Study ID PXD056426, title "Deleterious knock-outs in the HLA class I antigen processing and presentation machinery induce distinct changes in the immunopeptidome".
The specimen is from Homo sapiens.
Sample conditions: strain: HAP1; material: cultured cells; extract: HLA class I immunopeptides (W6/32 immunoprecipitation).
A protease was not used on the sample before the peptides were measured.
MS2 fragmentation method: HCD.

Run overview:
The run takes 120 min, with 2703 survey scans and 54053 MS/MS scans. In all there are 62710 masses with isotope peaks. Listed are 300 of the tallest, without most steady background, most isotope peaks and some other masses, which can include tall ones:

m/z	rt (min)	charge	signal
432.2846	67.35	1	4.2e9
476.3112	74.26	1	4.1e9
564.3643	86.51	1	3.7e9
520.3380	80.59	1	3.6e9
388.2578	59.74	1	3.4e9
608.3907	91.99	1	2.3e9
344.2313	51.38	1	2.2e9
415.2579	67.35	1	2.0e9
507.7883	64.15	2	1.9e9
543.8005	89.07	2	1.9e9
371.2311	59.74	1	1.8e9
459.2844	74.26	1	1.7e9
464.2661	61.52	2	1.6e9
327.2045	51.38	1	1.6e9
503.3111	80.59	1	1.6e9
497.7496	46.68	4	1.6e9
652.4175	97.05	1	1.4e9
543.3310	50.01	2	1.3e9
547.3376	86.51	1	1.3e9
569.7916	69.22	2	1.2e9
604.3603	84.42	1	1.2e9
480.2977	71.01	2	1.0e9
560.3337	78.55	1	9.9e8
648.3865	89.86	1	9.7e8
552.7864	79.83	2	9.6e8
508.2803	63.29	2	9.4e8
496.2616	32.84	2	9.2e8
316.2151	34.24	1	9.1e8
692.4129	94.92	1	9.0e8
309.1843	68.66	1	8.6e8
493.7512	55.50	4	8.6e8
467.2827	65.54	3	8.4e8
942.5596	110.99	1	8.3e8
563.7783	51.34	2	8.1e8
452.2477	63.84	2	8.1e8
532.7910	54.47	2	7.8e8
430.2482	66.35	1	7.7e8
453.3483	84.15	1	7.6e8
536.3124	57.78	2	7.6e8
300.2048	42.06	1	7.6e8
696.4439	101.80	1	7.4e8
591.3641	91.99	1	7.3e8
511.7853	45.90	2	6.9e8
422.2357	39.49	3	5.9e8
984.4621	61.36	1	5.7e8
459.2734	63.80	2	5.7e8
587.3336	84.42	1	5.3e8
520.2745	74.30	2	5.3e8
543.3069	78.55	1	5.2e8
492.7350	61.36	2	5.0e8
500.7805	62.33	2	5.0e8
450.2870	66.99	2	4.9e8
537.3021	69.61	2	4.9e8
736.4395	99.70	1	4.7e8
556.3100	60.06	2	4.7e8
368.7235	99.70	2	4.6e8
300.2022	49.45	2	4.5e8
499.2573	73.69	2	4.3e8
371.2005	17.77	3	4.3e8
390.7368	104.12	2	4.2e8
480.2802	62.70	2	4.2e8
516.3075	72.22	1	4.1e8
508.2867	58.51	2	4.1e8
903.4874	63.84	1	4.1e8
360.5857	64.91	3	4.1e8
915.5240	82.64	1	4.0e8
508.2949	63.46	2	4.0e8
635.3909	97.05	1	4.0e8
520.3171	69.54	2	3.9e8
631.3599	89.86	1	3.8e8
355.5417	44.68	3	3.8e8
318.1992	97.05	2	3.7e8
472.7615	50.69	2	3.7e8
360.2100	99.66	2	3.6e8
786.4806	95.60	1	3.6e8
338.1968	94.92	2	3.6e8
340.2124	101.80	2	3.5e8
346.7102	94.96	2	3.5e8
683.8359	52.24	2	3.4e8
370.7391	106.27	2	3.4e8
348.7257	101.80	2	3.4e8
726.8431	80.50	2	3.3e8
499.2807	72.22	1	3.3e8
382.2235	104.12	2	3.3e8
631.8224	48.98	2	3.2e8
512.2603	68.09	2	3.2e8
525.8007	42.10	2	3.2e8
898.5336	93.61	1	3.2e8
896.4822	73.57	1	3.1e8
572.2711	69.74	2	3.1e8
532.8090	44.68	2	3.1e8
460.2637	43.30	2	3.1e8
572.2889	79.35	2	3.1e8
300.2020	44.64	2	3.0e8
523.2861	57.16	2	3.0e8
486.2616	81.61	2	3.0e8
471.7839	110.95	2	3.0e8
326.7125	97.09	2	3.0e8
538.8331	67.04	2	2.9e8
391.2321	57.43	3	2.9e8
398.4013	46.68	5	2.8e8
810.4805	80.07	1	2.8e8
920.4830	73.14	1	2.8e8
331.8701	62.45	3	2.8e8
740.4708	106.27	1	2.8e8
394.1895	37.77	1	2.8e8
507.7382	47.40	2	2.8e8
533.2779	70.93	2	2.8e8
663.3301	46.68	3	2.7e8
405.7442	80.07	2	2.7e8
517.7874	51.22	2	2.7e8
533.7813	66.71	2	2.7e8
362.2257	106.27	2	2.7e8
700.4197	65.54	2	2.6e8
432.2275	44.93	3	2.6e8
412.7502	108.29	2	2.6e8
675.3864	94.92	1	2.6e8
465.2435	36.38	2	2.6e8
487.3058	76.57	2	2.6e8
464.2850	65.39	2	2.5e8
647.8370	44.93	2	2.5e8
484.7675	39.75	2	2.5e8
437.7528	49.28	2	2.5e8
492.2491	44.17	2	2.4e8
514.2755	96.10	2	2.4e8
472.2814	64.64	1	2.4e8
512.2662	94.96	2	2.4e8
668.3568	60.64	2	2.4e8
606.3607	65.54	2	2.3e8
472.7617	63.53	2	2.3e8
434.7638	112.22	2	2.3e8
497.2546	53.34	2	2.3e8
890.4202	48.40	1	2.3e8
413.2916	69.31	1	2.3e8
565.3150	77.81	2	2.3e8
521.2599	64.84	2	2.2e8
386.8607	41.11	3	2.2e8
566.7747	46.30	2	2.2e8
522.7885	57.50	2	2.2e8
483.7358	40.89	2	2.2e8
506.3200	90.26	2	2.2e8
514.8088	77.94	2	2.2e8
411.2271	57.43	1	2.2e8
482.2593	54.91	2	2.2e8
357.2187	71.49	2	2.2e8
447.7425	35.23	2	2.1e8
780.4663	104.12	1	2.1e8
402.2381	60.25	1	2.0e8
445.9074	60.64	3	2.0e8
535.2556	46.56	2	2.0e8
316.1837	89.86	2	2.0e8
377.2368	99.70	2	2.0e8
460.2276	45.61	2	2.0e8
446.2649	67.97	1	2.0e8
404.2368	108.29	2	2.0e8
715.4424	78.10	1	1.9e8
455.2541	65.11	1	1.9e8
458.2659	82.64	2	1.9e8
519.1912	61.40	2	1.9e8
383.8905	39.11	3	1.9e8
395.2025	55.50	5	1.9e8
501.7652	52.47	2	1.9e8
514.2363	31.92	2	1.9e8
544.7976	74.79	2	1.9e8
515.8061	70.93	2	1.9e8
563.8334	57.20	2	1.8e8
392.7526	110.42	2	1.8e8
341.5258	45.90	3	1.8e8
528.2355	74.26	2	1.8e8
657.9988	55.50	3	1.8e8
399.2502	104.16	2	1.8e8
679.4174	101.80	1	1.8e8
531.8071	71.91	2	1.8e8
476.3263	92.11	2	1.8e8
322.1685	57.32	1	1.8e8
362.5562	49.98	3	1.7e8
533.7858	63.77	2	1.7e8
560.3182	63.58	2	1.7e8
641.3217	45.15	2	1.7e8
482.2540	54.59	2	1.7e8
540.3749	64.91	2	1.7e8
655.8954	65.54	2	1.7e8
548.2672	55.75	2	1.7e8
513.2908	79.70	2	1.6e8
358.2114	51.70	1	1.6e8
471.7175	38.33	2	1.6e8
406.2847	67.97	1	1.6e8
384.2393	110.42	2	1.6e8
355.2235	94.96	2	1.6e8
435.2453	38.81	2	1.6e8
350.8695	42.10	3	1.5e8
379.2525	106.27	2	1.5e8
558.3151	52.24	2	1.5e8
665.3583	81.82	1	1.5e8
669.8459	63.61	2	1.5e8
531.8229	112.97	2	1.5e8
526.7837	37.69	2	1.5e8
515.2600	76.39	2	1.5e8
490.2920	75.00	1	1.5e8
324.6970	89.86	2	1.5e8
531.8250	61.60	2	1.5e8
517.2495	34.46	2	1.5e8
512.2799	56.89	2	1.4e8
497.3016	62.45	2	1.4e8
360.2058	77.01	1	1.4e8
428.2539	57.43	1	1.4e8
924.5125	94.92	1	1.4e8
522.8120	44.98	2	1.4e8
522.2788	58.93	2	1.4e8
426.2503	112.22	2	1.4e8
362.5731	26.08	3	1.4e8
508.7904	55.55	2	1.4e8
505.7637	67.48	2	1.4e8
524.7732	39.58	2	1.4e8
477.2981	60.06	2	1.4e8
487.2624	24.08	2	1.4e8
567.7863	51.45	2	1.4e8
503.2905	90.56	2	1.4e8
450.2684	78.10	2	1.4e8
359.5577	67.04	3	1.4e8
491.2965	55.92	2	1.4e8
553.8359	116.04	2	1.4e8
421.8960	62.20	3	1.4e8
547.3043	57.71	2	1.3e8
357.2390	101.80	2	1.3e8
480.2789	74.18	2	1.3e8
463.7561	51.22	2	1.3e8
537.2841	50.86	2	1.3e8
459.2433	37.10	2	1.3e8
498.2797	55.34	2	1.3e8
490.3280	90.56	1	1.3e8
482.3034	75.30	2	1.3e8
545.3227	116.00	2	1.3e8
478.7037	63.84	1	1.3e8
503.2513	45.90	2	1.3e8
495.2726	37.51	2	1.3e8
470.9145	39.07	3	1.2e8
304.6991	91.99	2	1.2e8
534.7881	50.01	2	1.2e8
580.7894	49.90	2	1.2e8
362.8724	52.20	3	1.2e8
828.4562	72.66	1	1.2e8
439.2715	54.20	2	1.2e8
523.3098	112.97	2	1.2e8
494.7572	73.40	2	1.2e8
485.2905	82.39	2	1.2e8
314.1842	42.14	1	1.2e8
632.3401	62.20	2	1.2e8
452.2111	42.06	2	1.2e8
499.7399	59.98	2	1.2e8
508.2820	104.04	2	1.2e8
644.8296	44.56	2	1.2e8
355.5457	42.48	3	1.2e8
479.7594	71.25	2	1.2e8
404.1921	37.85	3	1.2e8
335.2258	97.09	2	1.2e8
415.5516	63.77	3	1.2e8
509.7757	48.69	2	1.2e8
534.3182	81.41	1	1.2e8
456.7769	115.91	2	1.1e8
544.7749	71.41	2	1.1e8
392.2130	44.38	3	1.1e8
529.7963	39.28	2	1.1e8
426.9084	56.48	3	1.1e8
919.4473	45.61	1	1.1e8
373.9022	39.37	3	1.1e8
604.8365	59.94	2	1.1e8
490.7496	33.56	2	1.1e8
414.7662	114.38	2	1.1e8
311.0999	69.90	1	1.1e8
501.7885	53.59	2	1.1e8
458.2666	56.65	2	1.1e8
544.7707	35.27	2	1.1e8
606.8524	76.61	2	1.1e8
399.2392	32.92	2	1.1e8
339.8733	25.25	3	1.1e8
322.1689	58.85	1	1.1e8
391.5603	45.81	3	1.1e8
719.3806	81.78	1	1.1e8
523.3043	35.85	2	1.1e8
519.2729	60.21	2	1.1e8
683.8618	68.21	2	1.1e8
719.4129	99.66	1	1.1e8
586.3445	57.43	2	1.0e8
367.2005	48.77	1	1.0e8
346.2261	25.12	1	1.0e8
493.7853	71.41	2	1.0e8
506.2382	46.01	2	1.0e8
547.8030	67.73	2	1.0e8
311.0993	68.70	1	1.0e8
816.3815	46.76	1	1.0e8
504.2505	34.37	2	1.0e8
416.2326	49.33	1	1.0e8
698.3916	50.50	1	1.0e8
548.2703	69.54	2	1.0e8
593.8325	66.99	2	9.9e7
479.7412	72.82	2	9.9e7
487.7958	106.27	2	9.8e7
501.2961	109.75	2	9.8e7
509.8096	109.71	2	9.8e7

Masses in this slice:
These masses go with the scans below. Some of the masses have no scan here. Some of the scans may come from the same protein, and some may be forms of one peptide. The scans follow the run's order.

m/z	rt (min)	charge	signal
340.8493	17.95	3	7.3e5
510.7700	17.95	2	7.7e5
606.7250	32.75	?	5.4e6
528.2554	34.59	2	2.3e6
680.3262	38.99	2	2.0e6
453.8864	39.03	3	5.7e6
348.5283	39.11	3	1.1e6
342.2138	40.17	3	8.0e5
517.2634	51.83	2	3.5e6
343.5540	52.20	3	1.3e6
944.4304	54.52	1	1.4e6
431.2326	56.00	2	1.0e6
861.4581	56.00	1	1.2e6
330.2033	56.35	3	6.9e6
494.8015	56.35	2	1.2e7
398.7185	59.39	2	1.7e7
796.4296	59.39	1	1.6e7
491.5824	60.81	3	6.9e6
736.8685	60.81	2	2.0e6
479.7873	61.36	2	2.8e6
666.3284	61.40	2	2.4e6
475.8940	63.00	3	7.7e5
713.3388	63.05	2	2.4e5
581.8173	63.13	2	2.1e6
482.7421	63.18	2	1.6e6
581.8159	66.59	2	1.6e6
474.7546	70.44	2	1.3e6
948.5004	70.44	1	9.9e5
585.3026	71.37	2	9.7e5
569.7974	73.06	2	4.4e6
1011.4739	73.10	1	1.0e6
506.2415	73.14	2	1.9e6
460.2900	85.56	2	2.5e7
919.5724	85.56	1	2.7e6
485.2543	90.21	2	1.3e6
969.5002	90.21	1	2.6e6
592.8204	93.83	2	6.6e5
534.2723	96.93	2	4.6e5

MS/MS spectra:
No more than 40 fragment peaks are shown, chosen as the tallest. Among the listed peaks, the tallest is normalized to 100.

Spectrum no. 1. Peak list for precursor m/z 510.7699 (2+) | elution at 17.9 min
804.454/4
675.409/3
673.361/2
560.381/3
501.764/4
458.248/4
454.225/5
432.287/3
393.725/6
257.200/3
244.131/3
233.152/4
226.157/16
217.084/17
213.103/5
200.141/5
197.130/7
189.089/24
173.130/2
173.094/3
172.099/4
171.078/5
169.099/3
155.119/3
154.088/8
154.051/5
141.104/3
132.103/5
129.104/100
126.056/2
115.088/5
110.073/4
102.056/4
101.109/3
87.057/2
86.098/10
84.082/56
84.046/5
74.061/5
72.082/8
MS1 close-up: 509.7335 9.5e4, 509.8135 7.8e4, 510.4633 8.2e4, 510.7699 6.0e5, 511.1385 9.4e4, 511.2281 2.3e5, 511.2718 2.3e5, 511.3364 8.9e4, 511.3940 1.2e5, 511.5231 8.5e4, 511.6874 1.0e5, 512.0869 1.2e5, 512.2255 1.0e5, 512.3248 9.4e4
Labelled peaks: 74.06 (imm. T), 84.05 (imm. E-H2O), 84.08 (imm. K-NH3), 86.10 (imm. L/I), 101.11 (imm. K), 102.06 (imm. E), 132.10 (y(1)), 189.09 (a(2)), 217.08 (b(2)), 233.15 (y(2)), 393.73 (y(7)-H2O++), 432.29 (y(4)), 458.25 (y(8)-H2O++), 501.76 (precursor-H2O++), 560.38 (y(5)), 675.41 (y(6)), 804.45 (y(7))
Proposed sequence: SEEDKKATL (confidence 99%)
From: VWFA and cache domain-containing protein 1 (CACHD1, Q5VU97)

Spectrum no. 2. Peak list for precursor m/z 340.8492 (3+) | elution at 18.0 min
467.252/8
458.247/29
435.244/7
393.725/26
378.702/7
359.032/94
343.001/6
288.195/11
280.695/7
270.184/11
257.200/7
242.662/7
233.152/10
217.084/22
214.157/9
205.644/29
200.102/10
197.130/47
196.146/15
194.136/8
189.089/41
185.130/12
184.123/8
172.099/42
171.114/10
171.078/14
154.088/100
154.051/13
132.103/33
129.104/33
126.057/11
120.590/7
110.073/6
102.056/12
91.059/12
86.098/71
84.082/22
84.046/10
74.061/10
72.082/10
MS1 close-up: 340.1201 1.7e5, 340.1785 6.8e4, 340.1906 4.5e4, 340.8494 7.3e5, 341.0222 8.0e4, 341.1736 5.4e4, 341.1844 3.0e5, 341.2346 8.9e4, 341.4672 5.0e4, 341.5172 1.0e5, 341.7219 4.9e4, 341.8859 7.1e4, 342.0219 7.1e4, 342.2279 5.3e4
The same neutral mass as scan 1, in a different charge state and at about the same time. The peaks in common include that scan's b(2), y(1) and y(2).
Labelled peaks: 74.06 (imm. T), 84.05 (imm. E-H2O), 84.08 (imm. K-NH3), 86.10 (imm. L/I), 102.06 (imm. E), 132.10 (y(1)), 189.09 (a(2)), 217.08 (b(2)), 233.15 (y(2)), 280.70 (y(5)++), 393.73 (y(7)-H2O++), 458.25 (y(8)-H2O++), 467.25 (y(8)++)
Proposed sequence: SEEDKKATL (confidence 99%)
From: VWFA and cache domain-containing protein 1 (CACHD1, Q5VU97)

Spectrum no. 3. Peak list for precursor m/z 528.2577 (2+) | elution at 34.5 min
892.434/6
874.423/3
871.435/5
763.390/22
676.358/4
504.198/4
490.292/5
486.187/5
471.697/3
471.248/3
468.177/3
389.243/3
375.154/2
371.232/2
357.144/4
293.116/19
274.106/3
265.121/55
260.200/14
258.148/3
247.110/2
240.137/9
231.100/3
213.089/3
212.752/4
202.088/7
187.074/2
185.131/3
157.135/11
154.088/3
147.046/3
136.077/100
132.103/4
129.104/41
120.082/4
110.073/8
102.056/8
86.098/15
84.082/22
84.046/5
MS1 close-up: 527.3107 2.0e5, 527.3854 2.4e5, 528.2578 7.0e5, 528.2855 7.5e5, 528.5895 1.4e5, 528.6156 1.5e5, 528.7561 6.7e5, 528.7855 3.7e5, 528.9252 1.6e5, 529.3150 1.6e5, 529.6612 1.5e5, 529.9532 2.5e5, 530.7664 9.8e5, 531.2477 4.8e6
Labelled peaks: 84.05 (imm. E-H2O), 84.08 (imm. K-NH3), 86.10 (imm. L/I), 102.06 (imm. E), 132.10 (y(1)), 136.08 (imm. Y), 187.07 (internal-GE), 213.09 (internal-ET-H2O), 231.10 (internal-ET), 240.14 (internal-EK-H2O), 258.15 (internal-EK), 260.20 (y(2)), 265.12 (a(2)), 274.11 (internal-ESG), 293.12 (b(2)), 371.23 (y(3)-H2O), 375.15 (internal-SGET), 389.24 (y(3)), 490.29 (y(4)), 676.36 (y(6)), 763.39 (y(7)), 874.42 (y(8)-H2O), 892.43 (y(8))
Proposed sequence: YESGETEKL (confidence 90%)
From: Regulator of microtubule dynamics protein 1 (RMDN1, Q96DB5)

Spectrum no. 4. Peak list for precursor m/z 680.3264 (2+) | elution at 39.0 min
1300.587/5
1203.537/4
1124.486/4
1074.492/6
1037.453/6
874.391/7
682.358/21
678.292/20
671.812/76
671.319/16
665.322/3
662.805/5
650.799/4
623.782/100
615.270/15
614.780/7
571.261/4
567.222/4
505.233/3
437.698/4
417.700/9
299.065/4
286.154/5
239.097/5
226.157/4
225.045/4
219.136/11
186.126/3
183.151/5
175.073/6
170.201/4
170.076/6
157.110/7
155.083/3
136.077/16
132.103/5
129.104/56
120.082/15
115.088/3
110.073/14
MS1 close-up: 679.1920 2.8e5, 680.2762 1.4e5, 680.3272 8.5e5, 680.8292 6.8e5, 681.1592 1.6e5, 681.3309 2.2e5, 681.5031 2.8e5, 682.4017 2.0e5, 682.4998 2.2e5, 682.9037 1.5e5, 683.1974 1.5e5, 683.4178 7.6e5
Labelled peaks: 132.10 (y(1)), 136.08 (imm. Y), 175.07 (internal-SS), 219.14 (y(2)), 286.15 (b(2)), 417.70 (b(6)++), 437.70 (b(7)-NH3++), 571.26 (b(9)++), 614.78 (b(10)++), 671.32 (precursor-H2O++), 671.81 (precursor-NH3++), 678.29 (b(5)), 682.36 (y(6)), 874.39 (b(7)-NH3), 1037.45 (b(8)-NH3), 1074.49 (y(9)), 1124.49 (b(9)-NH3), 1203.54 (y(10))
Proposed sequence: RENYDRGYSSL (confidence 99%)
From: Probable ATP-dependent RNA helicase DDX5 (DDX5, P17844)

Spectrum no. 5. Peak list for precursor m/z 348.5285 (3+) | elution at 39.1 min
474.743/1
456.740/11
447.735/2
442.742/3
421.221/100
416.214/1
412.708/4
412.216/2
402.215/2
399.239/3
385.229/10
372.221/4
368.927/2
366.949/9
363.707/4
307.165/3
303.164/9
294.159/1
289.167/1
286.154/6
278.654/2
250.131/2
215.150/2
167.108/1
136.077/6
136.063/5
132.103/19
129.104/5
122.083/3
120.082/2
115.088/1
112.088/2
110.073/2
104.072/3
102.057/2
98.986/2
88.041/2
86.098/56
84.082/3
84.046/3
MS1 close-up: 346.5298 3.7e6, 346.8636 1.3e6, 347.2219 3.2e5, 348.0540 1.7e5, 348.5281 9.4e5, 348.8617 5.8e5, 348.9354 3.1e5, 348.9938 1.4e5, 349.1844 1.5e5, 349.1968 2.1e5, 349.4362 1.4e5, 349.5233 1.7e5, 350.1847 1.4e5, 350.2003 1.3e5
Labelled peaks: 84.05 (imm. E-H2O), 86.10 (imm. L/I), 88.04 (imm. D), 102.06 (imm. E), 112.09 (imm. R-NH3), 132.10 (y(1)), 278.65 (b(4)++), 286.15 (b(2)), 307.17 (b(5)++), 363.71 (b(6)++), 412.22 (b(7)-H2O++), 412.71 (b(7)-NH3++), 421.22 (b(7)++), 447.74 (b(8)-H2O++), 456.74 (b(8)++)
Proposed sequence: RENRGLDAL (confidence 99%)
From: Hexokinase-2 (HK2, P52789)

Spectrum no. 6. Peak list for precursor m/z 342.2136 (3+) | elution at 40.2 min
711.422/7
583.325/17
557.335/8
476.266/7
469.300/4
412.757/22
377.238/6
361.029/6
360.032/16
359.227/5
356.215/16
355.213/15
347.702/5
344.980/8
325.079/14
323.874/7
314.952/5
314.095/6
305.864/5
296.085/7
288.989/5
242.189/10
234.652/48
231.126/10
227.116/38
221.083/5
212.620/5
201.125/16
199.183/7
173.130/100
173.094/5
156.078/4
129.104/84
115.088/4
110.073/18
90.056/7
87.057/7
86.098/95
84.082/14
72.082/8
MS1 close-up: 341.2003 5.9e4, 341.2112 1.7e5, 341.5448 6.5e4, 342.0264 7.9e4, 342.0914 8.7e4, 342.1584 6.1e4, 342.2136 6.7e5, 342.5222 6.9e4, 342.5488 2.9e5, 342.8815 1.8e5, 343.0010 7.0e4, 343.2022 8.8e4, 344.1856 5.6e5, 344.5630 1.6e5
Labelled peaks: 84.08 (imm. K-NH3), 86.10 (imm. L/I), 90.06 (y(1)), 110.07 (imm. H), 173.13 (a(2)), 201.13 (b(2)), 227.12 (y(2)), 234.65 (y(4)++), 242.19 (internal-LK), 347.70 (y(6)-NH3++), 355.21 (y(3)), 356.22 (y(6)++), 412.76 (y(7)++), 469.30 (y(8)++), 557.34 (b(5)), 583.33 (y(5)), 711.42 (y(6))
Proposed sequence: SLLKDLKHA (confidence 99%)
From: Cyclin-dependent kinase 17 (CDK17, Q00537) (or a close relative)

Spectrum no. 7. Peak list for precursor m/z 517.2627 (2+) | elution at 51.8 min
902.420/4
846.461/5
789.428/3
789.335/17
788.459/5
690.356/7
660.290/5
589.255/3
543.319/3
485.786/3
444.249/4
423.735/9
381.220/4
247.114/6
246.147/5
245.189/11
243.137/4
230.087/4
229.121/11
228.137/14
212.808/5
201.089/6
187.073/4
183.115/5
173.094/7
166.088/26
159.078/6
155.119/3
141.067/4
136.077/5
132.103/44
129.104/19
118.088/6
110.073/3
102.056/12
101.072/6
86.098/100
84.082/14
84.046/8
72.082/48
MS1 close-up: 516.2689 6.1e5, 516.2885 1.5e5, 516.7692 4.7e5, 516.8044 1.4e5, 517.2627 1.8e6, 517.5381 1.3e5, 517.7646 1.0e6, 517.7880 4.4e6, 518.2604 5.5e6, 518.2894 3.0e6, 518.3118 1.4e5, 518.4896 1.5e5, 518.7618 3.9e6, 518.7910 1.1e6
Labelled peaks: 84.05 (imm. E-H2O), 84.08 (imm. K-NH3), 86.10 (imm. L/I), 102.06 (imm. E), 132.10 (y(1)), 159.08 (internal-DA-CO), 173.09 (internal-AE-CO), 187.07 (internal-DA), 201.09 (internal-AE), 243.14 (internal-EL), 245.19 (y(2)), 589.26 (b(5)), 660.29 (b(6)), 789.34 (b(7)), 902.42 (b(8))
Proposed sequence: KESEDAELL (confidence 99%)
From: Regulator of microtubule dynamics protein 1 (RMDN1, Q96DB5)

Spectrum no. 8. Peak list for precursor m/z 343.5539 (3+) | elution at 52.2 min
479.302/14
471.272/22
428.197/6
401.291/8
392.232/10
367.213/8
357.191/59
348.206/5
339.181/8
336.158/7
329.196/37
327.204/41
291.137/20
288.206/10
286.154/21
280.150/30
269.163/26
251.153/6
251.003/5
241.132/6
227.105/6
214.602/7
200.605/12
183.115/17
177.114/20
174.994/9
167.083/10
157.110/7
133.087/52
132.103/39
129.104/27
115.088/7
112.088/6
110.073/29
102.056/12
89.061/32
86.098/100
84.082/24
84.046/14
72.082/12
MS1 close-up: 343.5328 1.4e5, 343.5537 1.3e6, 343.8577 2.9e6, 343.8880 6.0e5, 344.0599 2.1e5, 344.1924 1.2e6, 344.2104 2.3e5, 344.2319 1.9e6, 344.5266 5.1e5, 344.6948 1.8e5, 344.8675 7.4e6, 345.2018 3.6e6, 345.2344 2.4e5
Labelled peaks: 84.05 (imm. E-H2O), 84.08 (imm. K-NH3), 86.10 (imm. L/I), 102.06 (imm. E), 132.10 (y(1))
Proposed sequence: KLIKTSPEL (confidence 50%) / KLLIIDSNL (confidence 10%) / something unlisted (confidence 40%)
From: Tubulin--tyrosine ligase (TTL, Q8NG68), if the peptide is right

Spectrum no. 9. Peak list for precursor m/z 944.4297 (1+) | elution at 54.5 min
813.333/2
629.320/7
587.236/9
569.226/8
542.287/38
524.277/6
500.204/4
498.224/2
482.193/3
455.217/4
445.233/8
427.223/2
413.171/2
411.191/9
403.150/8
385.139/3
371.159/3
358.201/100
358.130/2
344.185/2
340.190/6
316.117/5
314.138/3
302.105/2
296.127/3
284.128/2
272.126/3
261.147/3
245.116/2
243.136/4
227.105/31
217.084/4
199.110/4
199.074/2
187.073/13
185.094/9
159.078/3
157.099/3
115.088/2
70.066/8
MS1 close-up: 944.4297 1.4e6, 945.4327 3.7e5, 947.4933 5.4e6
Labelled peaks: 70.07 (imm. P), 157.10 (internal-SP-CO), 159.08 (a(2)), 185.09 (internal-SP), 187.07 (b(2)), 199.07 (internal-ES-H2O), 199.11 (internal-PE-CO), 217.08 (internal-ES), 227.11 (internal-PE), 243.14 (y(2)-H2O), 261.15 (y(2)), 272.13 (internal-SPS), 296.13 (internal-ESP-H2O), 314.14 (internal-ESP), 316.12 (b(3)), 340.19 (y(3)-H2O), 358.20 (y(3)), 385.14 (b(4)-H2O), 403.15 (b(4)), 411.19 (internal-PSPE), 427.22 (y(4)-H2O), 445.23 (y(4)), 482.19 (b(5)-H2O), 500.20 (b(5)), 524.28 (y(5)-H2O), 542.29 (y(5)), 569.23 (b(6)-H2O), 587.24 (b(6)), 629.32 (y(6)), 813.33 (b(8))
Proposed sequence: GEESPSPEL (confidence 99%)
From: Testis-expressed protein 264 (TEX264, Q9Y6I9)

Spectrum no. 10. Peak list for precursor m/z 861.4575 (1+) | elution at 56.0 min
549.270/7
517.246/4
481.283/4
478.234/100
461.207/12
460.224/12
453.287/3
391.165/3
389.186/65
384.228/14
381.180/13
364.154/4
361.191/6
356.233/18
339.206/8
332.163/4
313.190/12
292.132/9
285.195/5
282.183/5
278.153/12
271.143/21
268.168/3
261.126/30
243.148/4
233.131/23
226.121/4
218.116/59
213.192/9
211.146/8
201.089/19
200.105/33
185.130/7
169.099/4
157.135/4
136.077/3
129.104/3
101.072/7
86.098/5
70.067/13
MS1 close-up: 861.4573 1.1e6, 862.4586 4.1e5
Labelled peaks: 70.07 (imm. P), 86.10 (imm. L/I), 101.07 (imm. Q), 136.08 (imm. Y), 157.14 (a(2)), 169.10 (internal-AP), 185.13 (b(2)), 200.11 (y(2)-H2O), 218.12 (y(2)), 226.12 (internal-GAP), 233.13 (internal-PY-CO), 261.13 (internal-PY), 285.20 (a(4)), 292.13 (internal-YQ), 313.19 (b(4)), 332.16 (internal-APY), 356.23 (a(5)), 381.18 (y(3)), 384.23 (b(5)), 389.19 (internal-PYQ), 453.29 (a(6)), 460.22 (y(4)-H2O), 461.21 (y(4)-NH3), 478.23 (y(4)), 481.28 (b(6)), 549.27 (y(5))
Proposed sequence: ALAGAPYQA (confidence 99%)
From: D-3-phosphoglycerate dehydrogenase (PHGDH, O43175)

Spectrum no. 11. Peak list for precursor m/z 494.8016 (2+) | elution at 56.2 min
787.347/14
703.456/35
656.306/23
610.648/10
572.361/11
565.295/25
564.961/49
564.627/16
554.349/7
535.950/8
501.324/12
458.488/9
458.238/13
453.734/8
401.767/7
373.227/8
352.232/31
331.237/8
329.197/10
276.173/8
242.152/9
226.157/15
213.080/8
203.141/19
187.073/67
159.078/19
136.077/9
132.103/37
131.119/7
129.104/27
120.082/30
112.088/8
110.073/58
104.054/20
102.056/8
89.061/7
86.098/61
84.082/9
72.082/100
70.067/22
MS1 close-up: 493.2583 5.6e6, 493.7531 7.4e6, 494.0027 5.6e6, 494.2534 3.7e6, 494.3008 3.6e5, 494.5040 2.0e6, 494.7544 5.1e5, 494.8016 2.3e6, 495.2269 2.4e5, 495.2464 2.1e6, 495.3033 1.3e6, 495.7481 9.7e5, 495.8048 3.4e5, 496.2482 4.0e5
Labelled peaks: 70.07 (imm. P), 72.08 (imm. V), 84.08 (imm. K-NH3), 86.10 (imm. L/I), 102.06 (imm. E), 120.08 (imm. F), 132.10 (y(1)), 159.08 (a(2)), 187.07 (b(2)), 203.14 (y(2)), 226.16 (internal-PK), 276.17 (internal-KF), 331.24 (y(3)), 352.23 (y(6)++), 373.23 (internal-PKF), 401.77 (y(7)++), 501.32 (internal-PKFK), 572.36 (internal-PKFKA), 703.46 (y(6))
Proposed sequence: GEVPKFKAL (confidence 99%)
From: Targeting protein for Xklp2 (TPX2, Q9ULW0)

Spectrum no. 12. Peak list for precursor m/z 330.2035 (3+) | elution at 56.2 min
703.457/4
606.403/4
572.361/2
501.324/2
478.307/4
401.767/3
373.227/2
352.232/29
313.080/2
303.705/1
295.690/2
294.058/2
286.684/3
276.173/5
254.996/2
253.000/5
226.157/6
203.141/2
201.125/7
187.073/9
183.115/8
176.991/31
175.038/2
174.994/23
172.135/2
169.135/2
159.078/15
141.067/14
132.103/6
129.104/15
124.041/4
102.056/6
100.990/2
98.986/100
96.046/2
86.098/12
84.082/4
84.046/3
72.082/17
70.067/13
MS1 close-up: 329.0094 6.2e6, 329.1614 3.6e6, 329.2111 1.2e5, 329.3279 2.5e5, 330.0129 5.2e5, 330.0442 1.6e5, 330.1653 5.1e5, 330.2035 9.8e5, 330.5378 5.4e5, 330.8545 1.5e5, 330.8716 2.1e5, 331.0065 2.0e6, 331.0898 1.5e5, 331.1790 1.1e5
Same neutral mass as scan 11, at another charge and at about the same time. The peaks in common include scan 11's b(2), y(1), y(2), y(6), y(6)++ and y(7)++.
Labelled peaks: 70.07 (imm. P), 72.08 (imm. V), 84.05 (imm. E-H2O), 84.08 (imm. K-NH3), 86.10 (imm. L/I), 102.06 (imm. E), 132.10 (y(1)), 159.08 (a(2)), 187.07 (b(2)), 203.14 (y(2)), 303.71 (y(5)++), 352.23 (y(6)++), 373.23 (internal-PKF), 401.77 (y(7)++), 478.31 (y(4)), 501.32 (internal-PKFK), 572.36 (internal-PKFKA), 606.40 (y(5)), 703.46 (y(6))
Proposed sequence: GEVPKFKAL (confidence 99%)
From: Targeting protein for Xklp2 (TPX2, Q9ULW0)

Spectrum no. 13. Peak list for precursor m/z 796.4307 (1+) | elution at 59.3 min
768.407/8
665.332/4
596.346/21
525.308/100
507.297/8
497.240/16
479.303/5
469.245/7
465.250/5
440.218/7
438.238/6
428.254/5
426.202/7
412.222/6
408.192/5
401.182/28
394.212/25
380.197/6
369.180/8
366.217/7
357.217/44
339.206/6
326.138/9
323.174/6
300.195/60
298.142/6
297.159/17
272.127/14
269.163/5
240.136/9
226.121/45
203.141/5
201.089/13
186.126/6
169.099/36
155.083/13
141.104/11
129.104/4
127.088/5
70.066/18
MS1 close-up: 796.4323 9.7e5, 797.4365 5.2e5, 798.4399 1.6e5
Labelled peaks: 70.07 (imm. P), 127.09 (internal-GP-CO), 141.10 (internal-AP-CO), 155.08 (internal-GP), 169.10 (internal-AP), 201.09 (b(2)), 203.14 (y(2)), 226.12 (internal-PAG), 240.14 (internal-APA), 272.13 (b(3)), 297.16 (internal-APAG), 298.14 (internal-EAP), 300.20 (y(3)), 323.17 (internal-PAGP), 339.21 (y(4)-H2O), 357.22 (y(4)), 369.18 (b(4)), 394.21 (internal-PAGPA), 412.22 (a(5)), 428.25 (y(5)), 440.22 (b(5)), 469.25 (a(6)), 497.24 (b(6)), 525.31 (y(6)), 596.35 (y(7)), 665.33 (b(8))
Proposed sequence: AEAPAGPAL (confidence 99%)
From: Nuclear cap-binding protein subunit 3 (NCBP3, Q53F19)

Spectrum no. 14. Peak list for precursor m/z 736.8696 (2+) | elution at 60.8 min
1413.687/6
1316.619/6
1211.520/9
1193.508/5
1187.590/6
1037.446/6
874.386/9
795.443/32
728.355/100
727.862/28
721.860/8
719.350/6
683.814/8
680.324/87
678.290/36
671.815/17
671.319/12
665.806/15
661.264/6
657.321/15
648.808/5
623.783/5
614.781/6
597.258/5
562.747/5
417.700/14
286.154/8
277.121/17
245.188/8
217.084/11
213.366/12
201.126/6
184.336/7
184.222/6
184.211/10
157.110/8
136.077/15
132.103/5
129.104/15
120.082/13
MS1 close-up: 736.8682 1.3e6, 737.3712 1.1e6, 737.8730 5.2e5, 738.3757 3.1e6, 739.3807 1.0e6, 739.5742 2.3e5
Relative to scan 4, this peptide measures about 113.09 Da heavier. The peaks in common include scan 4's b(2), b(5), b(6)++, b(10)++ and y(1). Moved by the same mass: scan 4's y(6) to 795.44 (y(7) here), y(9) to 1187.59 (y(10) here), y(10) to 1316.62 (y(11) here).
Labelled peaks: 132.10 (y(1)), 136.08 (imm. Y), 201.13 (internal-SL), 245.19 (y(2)), 286.15 (b(2)), 417.70 (b(6)++), 562.75 (b(9)-NH3++), 614.78 (b(10)++), 661.26 (b(5)-NH3), 671.32 (b(11)++), 671.82 (b(11)++ isotope), 678.29 (b(5)), 727.86 (precursor-H2O++), 728.36 (precursor-NH3++), 795.44 (y(7)), 874.39 (b(7)-NH3), 1037.45 (b(8)-NH3), 1187.59 (y(10)), 1211.52 (b(10)-NH3), 1316.62 (y(11))
Proposed sequence: RENYDRGYSSLL (confidence 99%)
From: Probable ATP-dependent RNA helicase DDX5 (DDX5, P17844)

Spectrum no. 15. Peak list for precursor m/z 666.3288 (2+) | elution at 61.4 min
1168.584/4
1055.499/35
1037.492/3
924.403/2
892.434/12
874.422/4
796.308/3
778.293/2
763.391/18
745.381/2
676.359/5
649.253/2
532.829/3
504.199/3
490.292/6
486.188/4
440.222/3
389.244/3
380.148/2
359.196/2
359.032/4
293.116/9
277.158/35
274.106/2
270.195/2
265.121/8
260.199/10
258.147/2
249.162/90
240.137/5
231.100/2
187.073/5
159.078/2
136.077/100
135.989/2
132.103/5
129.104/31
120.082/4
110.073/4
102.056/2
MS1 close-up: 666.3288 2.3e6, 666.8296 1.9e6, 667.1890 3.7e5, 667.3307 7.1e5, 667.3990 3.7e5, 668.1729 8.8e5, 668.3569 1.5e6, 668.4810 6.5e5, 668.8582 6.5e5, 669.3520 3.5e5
Compared with scan 3, the neutral mass is about 276.14 Da heavier. Shared peaks include scan 3's y(1), y(2), y(3), y(4), y(6), y(7) and y(8).
Labelled peaks: 102.06 (imm. E), 132.10 (y(1)), 136.08 (imm. Y), 159.08 (internal-GE-CO), 187.07 (internal-GE), 231.10 (internal-ET), 240.14 (internal-EK-H2O), 249.16 (a(2)), 258.15 (internal-EK), 260.20 (y(2)), 265.12 (internal-YE-CO), 274.11 (internal-ESG), 277.16 (b(2)), 293.12 (internal-YE), 359.20 (internal-TEK), 380.15 (internal-YES), 389.24 (y(3)), 440.22 (b(3)), 490.29 (y(4)), 676.36 (y(6)), 745.38 (y(7)-H2O), 763.39 (y(7)), 874.42 (y(8)-H2O), 892.43 (y(8)), 1037.49 (y(9)-H2O), 1055.50 (y(9)), 1168.58 (y(10))
Proposed sequence: YLYESGETEKL (confidence 99%)
From: Regulator of microtubule dynamics protein 1 (RMDN1, Q96DB5)

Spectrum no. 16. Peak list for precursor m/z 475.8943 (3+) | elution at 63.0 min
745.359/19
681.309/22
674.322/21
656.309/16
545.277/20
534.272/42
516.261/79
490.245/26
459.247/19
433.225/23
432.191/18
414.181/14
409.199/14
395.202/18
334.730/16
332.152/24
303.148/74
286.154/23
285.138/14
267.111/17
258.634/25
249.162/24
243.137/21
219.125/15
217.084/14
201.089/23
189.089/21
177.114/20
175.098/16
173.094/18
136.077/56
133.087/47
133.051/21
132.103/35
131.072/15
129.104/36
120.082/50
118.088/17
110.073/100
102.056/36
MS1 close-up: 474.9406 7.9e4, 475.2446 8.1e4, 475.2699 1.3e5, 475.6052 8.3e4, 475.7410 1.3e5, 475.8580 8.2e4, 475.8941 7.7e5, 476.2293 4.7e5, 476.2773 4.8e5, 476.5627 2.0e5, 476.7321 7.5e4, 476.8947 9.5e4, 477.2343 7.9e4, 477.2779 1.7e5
Labelled peaks: 102.06 (imm. E), 110.07 (imm. H), 120.08 (imm. F), 173.09 (internal-AE-CO), 201.09 (internal-AE), 243.14 (internal-EI), 258.63 (b(4)-H2O++), 267.11 (internal-EH), 285.14 (y(2)-H2O), 286.15 (b(2)), 303.15 (y(2)), 332.15 (b(5)-H2O++), 414.18 (y(3)-H2O), 432.19 (y(3)), 433.23 (b(3)), 516.26 (b(4)-H2O), 534.27 (b(4)), 545.28 (y(4)), 656.31 (y(5)-H2O), 674.32 (y(5)), 681.31 (b(5)), 745.36 (y(6))
Proposed sequence: REFTM(+15.99)AEIEHF (confidence 99%)
From: Glycine--tRNA ligase (GARS1, P41250)

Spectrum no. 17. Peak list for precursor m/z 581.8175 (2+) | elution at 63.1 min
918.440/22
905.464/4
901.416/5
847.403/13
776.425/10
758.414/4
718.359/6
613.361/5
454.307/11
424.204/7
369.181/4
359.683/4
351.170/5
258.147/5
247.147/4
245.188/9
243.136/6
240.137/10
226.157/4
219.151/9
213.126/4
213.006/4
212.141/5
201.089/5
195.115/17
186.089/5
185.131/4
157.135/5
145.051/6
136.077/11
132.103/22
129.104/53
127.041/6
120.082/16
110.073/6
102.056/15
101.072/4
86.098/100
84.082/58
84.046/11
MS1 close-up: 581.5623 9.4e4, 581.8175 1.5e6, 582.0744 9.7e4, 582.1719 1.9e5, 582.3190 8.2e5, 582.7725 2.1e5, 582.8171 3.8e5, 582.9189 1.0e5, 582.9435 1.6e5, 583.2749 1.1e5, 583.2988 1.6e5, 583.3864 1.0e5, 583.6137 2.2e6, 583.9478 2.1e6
Labelled peaks: 84.05 (imm. E-H2O), 84.08 (imm. K-NH3), 86.10 (imm. L/I), 101.07 (imm. Q), 102.06 (imm. E), 120.08 (imm. F), 132.10 (y(1)), 157.14 (internal-AI-CO), 185.13 (internal-AI), 186.09 (internal-QG), 201.09 (internal-EA), 240.14 (b(2)-H2O), 245.19 (y(2)), 258.15 (b(2)), 351.17 (b(6)-NH3++), 359.68 (b(6)++), 424.20 (b(7)++), 718.36 (b(6)), 758.41 (y(7)), 847.40 (b(7)), 901.42 (b(8)-NH3), 918.44 (b(8))
Proposed sequence: KEFQGQEAIL (confidence 99%)
From: Protein FAM184A (FAM184A, Q8NB25)

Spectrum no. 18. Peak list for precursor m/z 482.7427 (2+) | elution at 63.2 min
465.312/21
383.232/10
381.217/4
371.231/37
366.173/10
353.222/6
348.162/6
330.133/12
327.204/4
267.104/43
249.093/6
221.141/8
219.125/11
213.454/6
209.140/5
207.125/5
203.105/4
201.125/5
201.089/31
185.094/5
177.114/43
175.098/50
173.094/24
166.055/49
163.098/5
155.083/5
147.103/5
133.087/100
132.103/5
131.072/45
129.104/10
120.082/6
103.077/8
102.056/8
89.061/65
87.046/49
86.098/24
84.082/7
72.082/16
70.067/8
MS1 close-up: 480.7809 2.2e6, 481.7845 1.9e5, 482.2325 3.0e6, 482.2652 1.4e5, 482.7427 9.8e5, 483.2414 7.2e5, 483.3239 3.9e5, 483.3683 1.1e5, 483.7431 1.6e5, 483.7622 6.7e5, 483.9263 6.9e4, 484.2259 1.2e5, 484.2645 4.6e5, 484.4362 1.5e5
Labelled peaks: 72.08 (imm. V), 86.10 (imm. L/I), 102.06 (imm. E), 166.06 (y(1)), 173.09 (a(2)), 201.09 (b(2)), 203.11 (y(2)-CH4SO), 249.09 (y(2)-H2O), 267.10 (y(2)), 330.13 (b(3)), 348.16 (y(3)-H2O), 366.17 (y(3))
Proposed sequence: AEELGVVTM(+15.99) (confidence 99%)
From: VWFA and cache domain-containing protein 1 (CACHD1, Q5VU97)

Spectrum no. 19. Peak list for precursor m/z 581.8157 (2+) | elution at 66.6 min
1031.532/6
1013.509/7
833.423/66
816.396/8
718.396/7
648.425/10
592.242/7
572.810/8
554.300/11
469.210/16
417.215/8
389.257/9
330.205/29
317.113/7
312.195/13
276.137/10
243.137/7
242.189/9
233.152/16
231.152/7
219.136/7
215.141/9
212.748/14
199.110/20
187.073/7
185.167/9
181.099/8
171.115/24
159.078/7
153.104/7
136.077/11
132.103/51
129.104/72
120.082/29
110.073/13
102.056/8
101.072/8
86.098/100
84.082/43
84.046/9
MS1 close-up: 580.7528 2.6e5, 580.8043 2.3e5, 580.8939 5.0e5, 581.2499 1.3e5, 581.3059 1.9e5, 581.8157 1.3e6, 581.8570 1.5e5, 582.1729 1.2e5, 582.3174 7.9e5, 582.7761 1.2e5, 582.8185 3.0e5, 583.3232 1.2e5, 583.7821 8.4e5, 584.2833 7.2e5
Labelled peaks: 84.05 (imm. Q-NH3), 84.08 (imm. K-NH3), 86.10 (imm. L/I), 101.07 (imm. Q), 120.08 (imm. F), 132.10 (y(1)), 171.12 (internal-PT-CO), 181.10 (internal-PT-H2O), 199.11 (internal-PT), 215.14 (y(2)-H2O), 233.15 (y(2)), 242.19 (b(2)), 276.14 (internal-FQ), 312.20 (y(3)-H2O), 317.11 (internal-SND), 330.21 (y(3)), 389.26 (b(3)), 417.22 (b(7)++), 572.81 (precursor-H2O++), 718.40 (b(6)), 816.40 (b(7)-NH3), 833.42 (b(7)), 1013.51 (b(9)-H2O), 1031.53 (b(9))
Proposed sequence: KLFQSNDPTL (confidence 99%)
From: Coatomer subunit gamma-1 (COPG1, Q9Y678)

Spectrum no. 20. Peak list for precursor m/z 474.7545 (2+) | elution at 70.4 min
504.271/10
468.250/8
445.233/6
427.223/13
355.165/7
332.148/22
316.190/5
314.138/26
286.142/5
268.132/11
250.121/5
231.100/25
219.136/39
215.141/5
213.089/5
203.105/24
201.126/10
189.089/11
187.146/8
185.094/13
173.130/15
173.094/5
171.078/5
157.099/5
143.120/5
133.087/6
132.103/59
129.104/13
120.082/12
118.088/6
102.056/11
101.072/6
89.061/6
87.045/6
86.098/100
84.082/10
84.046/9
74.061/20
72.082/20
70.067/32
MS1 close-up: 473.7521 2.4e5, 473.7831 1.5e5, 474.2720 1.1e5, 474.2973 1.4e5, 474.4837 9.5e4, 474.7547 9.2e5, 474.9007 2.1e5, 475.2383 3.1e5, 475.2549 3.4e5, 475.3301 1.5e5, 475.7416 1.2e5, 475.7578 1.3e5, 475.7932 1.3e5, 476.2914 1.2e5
Labelled peaks: 74.06 (a(1)), 84.05 (imm. E-H2O), 86.10 (imm. L/I), 102.06 (imm. E), 132.10 (y(1)), 187.15 (internal-TI-CO), 201.13 (y(2)-H2O), 203.11 (a(2)), 213.09 (b(2)-H2O), 215.14 (internal-TI), 219.14 (y(2)), 231.10 (b(2)), 286.14 (internal-IGD), 314.14 (b(3)-H2O), 332.15 (b(3)), 427.22 (b(4)-H2O), 445.23 (b(4)), 504.27 (y(5))
Proposed sequence: TETIGDLSI (confidence 60%) / TETIPSTSL (confidence 25%)

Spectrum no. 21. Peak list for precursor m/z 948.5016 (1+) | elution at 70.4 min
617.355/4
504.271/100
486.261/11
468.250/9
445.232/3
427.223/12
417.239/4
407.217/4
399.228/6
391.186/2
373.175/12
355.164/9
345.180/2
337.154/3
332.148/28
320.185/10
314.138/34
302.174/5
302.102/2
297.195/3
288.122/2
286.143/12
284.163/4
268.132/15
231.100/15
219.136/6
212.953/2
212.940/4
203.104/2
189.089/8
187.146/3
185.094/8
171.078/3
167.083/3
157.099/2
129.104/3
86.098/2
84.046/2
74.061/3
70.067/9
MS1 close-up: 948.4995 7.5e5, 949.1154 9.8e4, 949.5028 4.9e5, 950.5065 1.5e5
Labelled peaks: 70.07 (imm. P), 74.06 (a(1)), 84.05 (imm. E-H2O), 86.10 (imm. L/I), 157.10 (internal-PS-CO), 167.08 (internal-PS-H2O), 171.08 (internal-ST-H2O), 185.09 (internal-PS), 189.09 (internal-ST), 203.10 (a(2)), 219.14 (y(2)), 231.10 (b(2)), 268.13 (internal-PST-H2O), 286.14 (internal-PST), 302.17 (y(3)-H2O), 320.19 (y(3)), 332.15 (b(3)), 373.18 (internal-PSTS), 399.23 (internal-TIPS), 407.22 (y(4)), 417.24 (a(4)), 427.22 (b(4)-H2O), 445.23 (b(4)), 486.26 (y(5)-H2O), 504.27 (y(5)), 617.36 (y(6))
Proposed sequence: TETIPSTSL (confidence 99%)
From: Neuronal acetylcholine receptor subunit alpha-6 (CHRNA6, Q15825) (or a close relative)

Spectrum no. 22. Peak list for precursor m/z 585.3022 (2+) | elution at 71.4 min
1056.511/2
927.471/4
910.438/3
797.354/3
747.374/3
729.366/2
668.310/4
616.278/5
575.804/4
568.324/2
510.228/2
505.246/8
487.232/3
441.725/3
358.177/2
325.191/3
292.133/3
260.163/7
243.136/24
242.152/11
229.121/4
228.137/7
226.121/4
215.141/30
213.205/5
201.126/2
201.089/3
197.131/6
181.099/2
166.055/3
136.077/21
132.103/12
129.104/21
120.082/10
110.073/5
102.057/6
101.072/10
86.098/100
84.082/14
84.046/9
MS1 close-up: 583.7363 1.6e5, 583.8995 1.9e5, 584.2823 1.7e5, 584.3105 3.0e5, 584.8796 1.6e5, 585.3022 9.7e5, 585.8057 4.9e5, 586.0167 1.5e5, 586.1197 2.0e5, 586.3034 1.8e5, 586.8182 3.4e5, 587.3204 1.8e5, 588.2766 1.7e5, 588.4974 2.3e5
Labelled peaks: 84.05 (imm. E-H2O), 84.08 (imm. K-NH3), 86.10 (imm. L/I), 101.07 (imm. Q), 102.06 (imm. E), 120.08 (imm. F), 132.10 (y(1)), 136.08 (imm. Y), 215.14 (a(2)), 242.15 (y(2)-H2O), 243.14 (b(2)), 260.16 (y(2)), 292.13 (internal-YQ), 358.18 (internal-DNK), 505.25 (internal-DNKF), 729.37 (b(6)-H2O), 747.37 (b(6)), 910.44 (b(7)), 927.47 (y(7)), 1056.51 (y(8))
Proposed sequence: IEDNKFYQL (confidence 99%)
From: Protein FAM184A (FAM184A, Q8NB25)

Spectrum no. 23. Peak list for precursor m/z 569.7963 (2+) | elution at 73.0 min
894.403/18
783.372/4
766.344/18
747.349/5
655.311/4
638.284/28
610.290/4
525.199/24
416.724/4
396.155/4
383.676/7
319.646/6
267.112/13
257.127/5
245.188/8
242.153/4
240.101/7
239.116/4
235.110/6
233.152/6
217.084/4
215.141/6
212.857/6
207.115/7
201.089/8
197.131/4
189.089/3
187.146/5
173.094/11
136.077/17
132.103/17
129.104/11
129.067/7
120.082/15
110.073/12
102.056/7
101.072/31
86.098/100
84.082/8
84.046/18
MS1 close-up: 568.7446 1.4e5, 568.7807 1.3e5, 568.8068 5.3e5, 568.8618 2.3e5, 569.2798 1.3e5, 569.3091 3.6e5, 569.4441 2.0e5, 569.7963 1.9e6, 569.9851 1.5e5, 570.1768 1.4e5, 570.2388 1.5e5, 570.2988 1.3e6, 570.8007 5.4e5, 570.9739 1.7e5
Labelled peaks: 84.05 (imm. E-H2O), 86.10 (imm. L/I), 101.07 (imm. Q), 102.06 (imm. E), 110.07 (imm. H), 132.10 (y(1)), 239.12 (a(2)), 242.15 (internal-IQ), 245.19 (y(2)), 257.13 (internal-QQ), 267.11 (b(2)), 319.65 (b(5)++), 383.68 (b(6)++), 396.16 (b(3)), 525.20 (b(4)), 610.29 (a(5)), 638.28 (b(5)), 766.34 (b(6)), 894.40 (b(7))
Proposed sequence: HEEEIQQIL (confidence 99%)
From: Protein FAM184A (FAM184A, Q8NB25)

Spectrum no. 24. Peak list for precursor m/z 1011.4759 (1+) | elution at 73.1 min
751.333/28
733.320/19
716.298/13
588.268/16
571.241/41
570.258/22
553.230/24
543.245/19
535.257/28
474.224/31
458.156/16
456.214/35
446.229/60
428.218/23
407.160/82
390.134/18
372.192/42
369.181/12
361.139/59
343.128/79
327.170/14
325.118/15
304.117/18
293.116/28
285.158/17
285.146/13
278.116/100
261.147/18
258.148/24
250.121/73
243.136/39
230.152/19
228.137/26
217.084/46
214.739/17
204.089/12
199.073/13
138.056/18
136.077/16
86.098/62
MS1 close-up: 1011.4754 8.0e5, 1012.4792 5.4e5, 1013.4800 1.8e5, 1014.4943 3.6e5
Labelled peaks: 86.10 (imm. L/I), 136.08 (imm. Y), 217.08 (b(2)), 243.14 (y(2)-H2O), 258.15 (internal-SGI), 261.15 (y(2)), 285.16 (internal-GIN), 304.12 (b(3)), 343.13 (b(4)-H2O), 361.14 (b(4)), 372.19 (internal-SGIN), 407.16 (internal-NYE), 446.23 (a(5)), 456.21 (b(5)-H2O), 474.22 (b(5)), 570.26 (b(6)-H2O), 571.24 (b(6)-NH3), 588.27 (b(6)), 733.32 (b(7)-H2O), 751.33 (b(7))
Proposed sequence: SESGINYEI (confidence 99%)
From: Dolichol-phosphate mannosyltransferase subunit 1 (DPM1, O60762)

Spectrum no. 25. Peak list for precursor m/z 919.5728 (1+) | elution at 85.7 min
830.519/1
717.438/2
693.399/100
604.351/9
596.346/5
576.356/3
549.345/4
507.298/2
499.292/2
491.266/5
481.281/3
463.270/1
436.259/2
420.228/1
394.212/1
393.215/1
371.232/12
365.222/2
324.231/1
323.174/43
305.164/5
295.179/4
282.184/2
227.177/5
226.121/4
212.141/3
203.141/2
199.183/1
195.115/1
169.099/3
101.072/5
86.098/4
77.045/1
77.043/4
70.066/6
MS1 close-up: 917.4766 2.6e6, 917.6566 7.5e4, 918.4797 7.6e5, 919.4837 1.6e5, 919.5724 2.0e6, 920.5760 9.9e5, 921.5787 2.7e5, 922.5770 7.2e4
Labelled peaks: 70.07 (imm. P), 86.10 (imm. L/I), 101.07 (imm. Q), 169.10 (internal-PA), 195.12 (internal-PP), 199.18 (a(2)), 203.14 (y(2)), 226.12 (internal-PQ), 227.18 (b(2)), 282.18 (internal-PAL), 323.17 (internal-PPQ), 324.23 (b(3)), 371.23 (y(4)), 394.21 (internal-PQPA), 420.23 (internal-PPQP), 436.26 (internal-LPPQ), 491.27 (internal-PPQPA), 499.29 (y(5)), 507.30 (internal-PQPAL), 549.35 (b(5)), 596.35 (y(6)), 604.35 (internal-PPQPAL), 693.40 (y(7)), 717.44 (b(7)), 830.52 (b(8))
Proposed sequence: LLPPQPALA (confidence 99%)
From: Angiotensin-converting enzyme (ACE, P12821)

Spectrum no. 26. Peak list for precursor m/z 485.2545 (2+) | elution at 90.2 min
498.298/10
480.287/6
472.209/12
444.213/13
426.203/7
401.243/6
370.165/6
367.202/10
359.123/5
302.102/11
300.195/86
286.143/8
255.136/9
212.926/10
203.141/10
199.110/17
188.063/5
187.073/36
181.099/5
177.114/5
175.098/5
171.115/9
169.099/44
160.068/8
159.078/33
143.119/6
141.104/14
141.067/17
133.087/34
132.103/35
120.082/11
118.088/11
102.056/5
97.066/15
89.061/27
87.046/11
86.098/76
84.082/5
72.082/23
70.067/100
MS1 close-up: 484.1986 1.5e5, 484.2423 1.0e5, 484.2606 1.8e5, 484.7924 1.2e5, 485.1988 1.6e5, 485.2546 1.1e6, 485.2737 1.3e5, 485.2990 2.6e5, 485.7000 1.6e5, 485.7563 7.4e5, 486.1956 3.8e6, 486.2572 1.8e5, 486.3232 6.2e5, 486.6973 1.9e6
Labelled peaks: 70.07 (imm. P), 86.10 (imm. L/I), 102.06 (imm. E), 132.10 (y(1)), 141.10 (internal-PA-CO), 143.12 (internal-GL-CO), 159.08 (a(2)), 169.10 (internal-PA), 171.12 (internal-GL), 181.10 (internal-PT-H2O), 187.07 (b(2)), 199.11 (internal-PT), 203.14 (y(2)), 286.14 (internal-DGL), 300.20 (y(3)), 302.10 (b(3)), 359.12 (b(4)), 367.20 (internal-PTPA), 401.24 (y(4)), 444.21 (a(5)), 472.21 (b(5)), 480.29 (y(5)-H2O), 498.30 (y(5))
Proposed sequence: GEDGLPTPAL (confidence 99%)
From: Neuferricin (CYB5D2, Q8WUJ1)

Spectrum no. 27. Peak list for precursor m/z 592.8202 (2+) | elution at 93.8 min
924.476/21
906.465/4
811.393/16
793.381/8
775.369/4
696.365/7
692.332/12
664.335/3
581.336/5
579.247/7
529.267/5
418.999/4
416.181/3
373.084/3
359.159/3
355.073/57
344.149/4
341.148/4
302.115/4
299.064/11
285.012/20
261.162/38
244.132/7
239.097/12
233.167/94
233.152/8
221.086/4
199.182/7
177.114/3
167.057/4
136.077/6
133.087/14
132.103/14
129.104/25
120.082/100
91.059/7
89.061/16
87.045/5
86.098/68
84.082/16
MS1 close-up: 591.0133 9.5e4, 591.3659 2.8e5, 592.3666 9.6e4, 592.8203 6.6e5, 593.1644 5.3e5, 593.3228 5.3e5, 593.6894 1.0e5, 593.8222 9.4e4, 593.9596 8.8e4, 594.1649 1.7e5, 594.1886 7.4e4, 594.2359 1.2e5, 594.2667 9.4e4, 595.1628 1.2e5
Labelled peaks: 84.08 (imm. K-NH3), 86.10 (imm. L/I), 120.08 (imm. F), 132.10 (y(1)), 136.08 (imm. Y), 233.15 (y(2)), 233.17 (a(2)), 244.13 (internal-DK), 261.16 (b(2)), 344.15 (internal-IDD), 359.16 (internal-DDK), 416.18 (internal-DDKG), 581.34 (y(5)), 696.37 (y(6)), 793.38 (y(7)-H2O), 811.39 (y(7)), 906.47 (y(8)-H2O), 924.48 (y(8))
Proposed sequence: FLIDDKGYTL (confidence 99%)
From: VWFA and cache domain-containing protein 1 (CACHD1, Q5VU97)

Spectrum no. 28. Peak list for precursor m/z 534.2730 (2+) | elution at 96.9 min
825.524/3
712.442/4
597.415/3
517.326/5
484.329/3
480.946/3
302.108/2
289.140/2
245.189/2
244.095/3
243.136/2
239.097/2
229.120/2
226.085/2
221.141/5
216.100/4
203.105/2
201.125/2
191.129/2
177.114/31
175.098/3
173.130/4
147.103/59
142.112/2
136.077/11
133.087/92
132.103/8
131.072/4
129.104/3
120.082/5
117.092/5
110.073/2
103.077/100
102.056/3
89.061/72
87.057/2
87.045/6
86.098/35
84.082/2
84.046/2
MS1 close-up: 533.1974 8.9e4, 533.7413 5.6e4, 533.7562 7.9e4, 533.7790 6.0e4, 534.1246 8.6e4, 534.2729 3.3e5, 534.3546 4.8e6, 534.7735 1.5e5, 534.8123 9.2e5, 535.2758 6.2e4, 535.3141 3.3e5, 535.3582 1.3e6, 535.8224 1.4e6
Labelled peaks: 84.05 (imm. E-H2O), 86.10 (imm. L/I), 87.06 (imm. N), 102.06 (imm. E), 132.10 (y(1)), 136.08 (imm. Y), 203.11 (a(2)), 245.19 (y(2))
Proposed sequence: TESDINYLL (confidence 65%) / TETEAYQLL (confidence 25%)
From: Angiotensin-converting enzyme (ACE, P12821), if the peptide is right

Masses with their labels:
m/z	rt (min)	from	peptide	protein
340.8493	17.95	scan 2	SEEDKKATL	CACHD1
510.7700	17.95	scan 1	SEEDKKATL	CACHD1
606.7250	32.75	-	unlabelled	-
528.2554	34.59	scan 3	YESGETEKL	RMDN1
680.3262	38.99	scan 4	RENYDRGYSSL	DDX5
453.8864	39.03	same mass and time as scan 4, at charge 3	RENYDRGYSSL	DDX5
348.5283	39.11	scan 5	RENRGLDAL	HK2
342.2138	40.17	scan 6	SLLKDLKHA	CDK17 (or a close relative)
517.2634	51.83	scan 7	KESEDAELL	RMDN1
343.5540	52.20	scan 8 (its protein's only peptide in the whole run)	KLIKTSPEL (only a guess)	TTL, if the peptide is right (rests on one peptide)
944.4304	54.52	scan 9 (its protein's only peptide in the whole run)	GEESPSPEL	TEX264 (rests on one peptide)
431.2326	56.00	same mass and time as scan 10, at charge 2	ALAGAPYQA	PHGDH
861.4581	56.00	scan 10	ALAGAPYQA	PHGDH
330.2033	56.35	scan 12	GEVPKFKAL	TPX2
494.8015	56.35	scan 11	GEVPKFKAL	TPX2
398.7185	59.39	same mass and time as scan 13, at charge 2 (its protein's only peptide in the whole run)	AEAPAGPAL	NCBP3 (rests on one peptide)
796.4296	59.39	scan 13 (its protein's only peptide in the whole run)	AEAPAGPAL	NCBP3 (rests on one peptide)
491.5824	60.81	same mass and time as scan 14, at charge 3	RENYDRGYSSLL	DDX5
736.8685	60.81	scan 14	RENYDRGYSSLL	DDX5
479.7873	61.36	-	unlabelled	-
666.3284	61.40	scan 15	YLYESGETEKL	RMDN1
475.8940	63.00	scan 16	REFTM(+15.99)AEIEHF	GARS1
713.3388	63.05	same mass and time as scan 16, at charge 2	REFTM(+15.99)AEIEHF	GARS1
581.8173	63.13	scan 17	KEFQGQEAIL	FAM184A
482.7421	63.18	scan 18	AEELGVVTM(+15.99)	CACHD1
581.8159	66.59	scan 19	KLFQSNDPTL	COPG1
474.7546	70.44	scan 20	TETIGDLSI (uncertain)	-
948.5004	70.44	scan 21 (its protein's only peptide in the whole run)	TETIPSTSL	CHRNA6 (or a close relative) (rests on one peptide)
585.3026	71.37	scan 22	IEDNKFYQL	FAM184A
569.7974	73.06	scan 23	HEEEIQQIL	FAM184A
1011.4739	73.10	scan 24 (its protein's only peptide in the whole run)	SESGINYEI	DPM1 (rests on one peptide)
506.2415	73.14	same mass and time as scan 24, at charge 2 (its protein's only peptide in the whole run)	SESGINYEI	DPM1 (rests on one peptide)
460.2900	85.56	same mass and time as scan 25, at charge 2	LLPPQPALA	ACE
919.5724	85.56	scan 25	LLPPQPALA	ACE
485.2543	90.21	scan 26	GEDGLPTPAL	CYB5D2
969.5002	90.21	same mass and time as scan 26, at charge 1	GEDGLPTPAL	CYB5D2
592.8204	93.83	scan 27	FLIDDKGYTL	CACHD1
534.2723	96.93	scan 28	TESDINYLL (uncertain)	ACE, if the peptide is right

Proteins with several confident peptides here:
- Scans 1, 2, 18 and 27: 3 peptides of VWFA and cache domain-containing protein 1 (CACHD1, Q5VU97). These scans cover residues 57-65, 354-362 and 508-517 of its 1274 residues.
- Scans 3, 7 and 15: 3 peptides of Regulator of microtubule dynamics protein 1 (RMDN1, Q96DB5). These scans cover residues 92-102 and 110-118 of its 314 residues.
- Scans 4 and 14: 2 peptides of Probable ATP-dependent RNA helicase DDX5 (DDX5, P17844). These scans cover residues 511-522 of its 614 residues.
- Scans 17, 22 and 23: 3 peptides of Protein FAM184A (FAM184A, Q8NB25). These scans cover residues 76-84, 289-298 and 1011-1019 of its 1140 residues.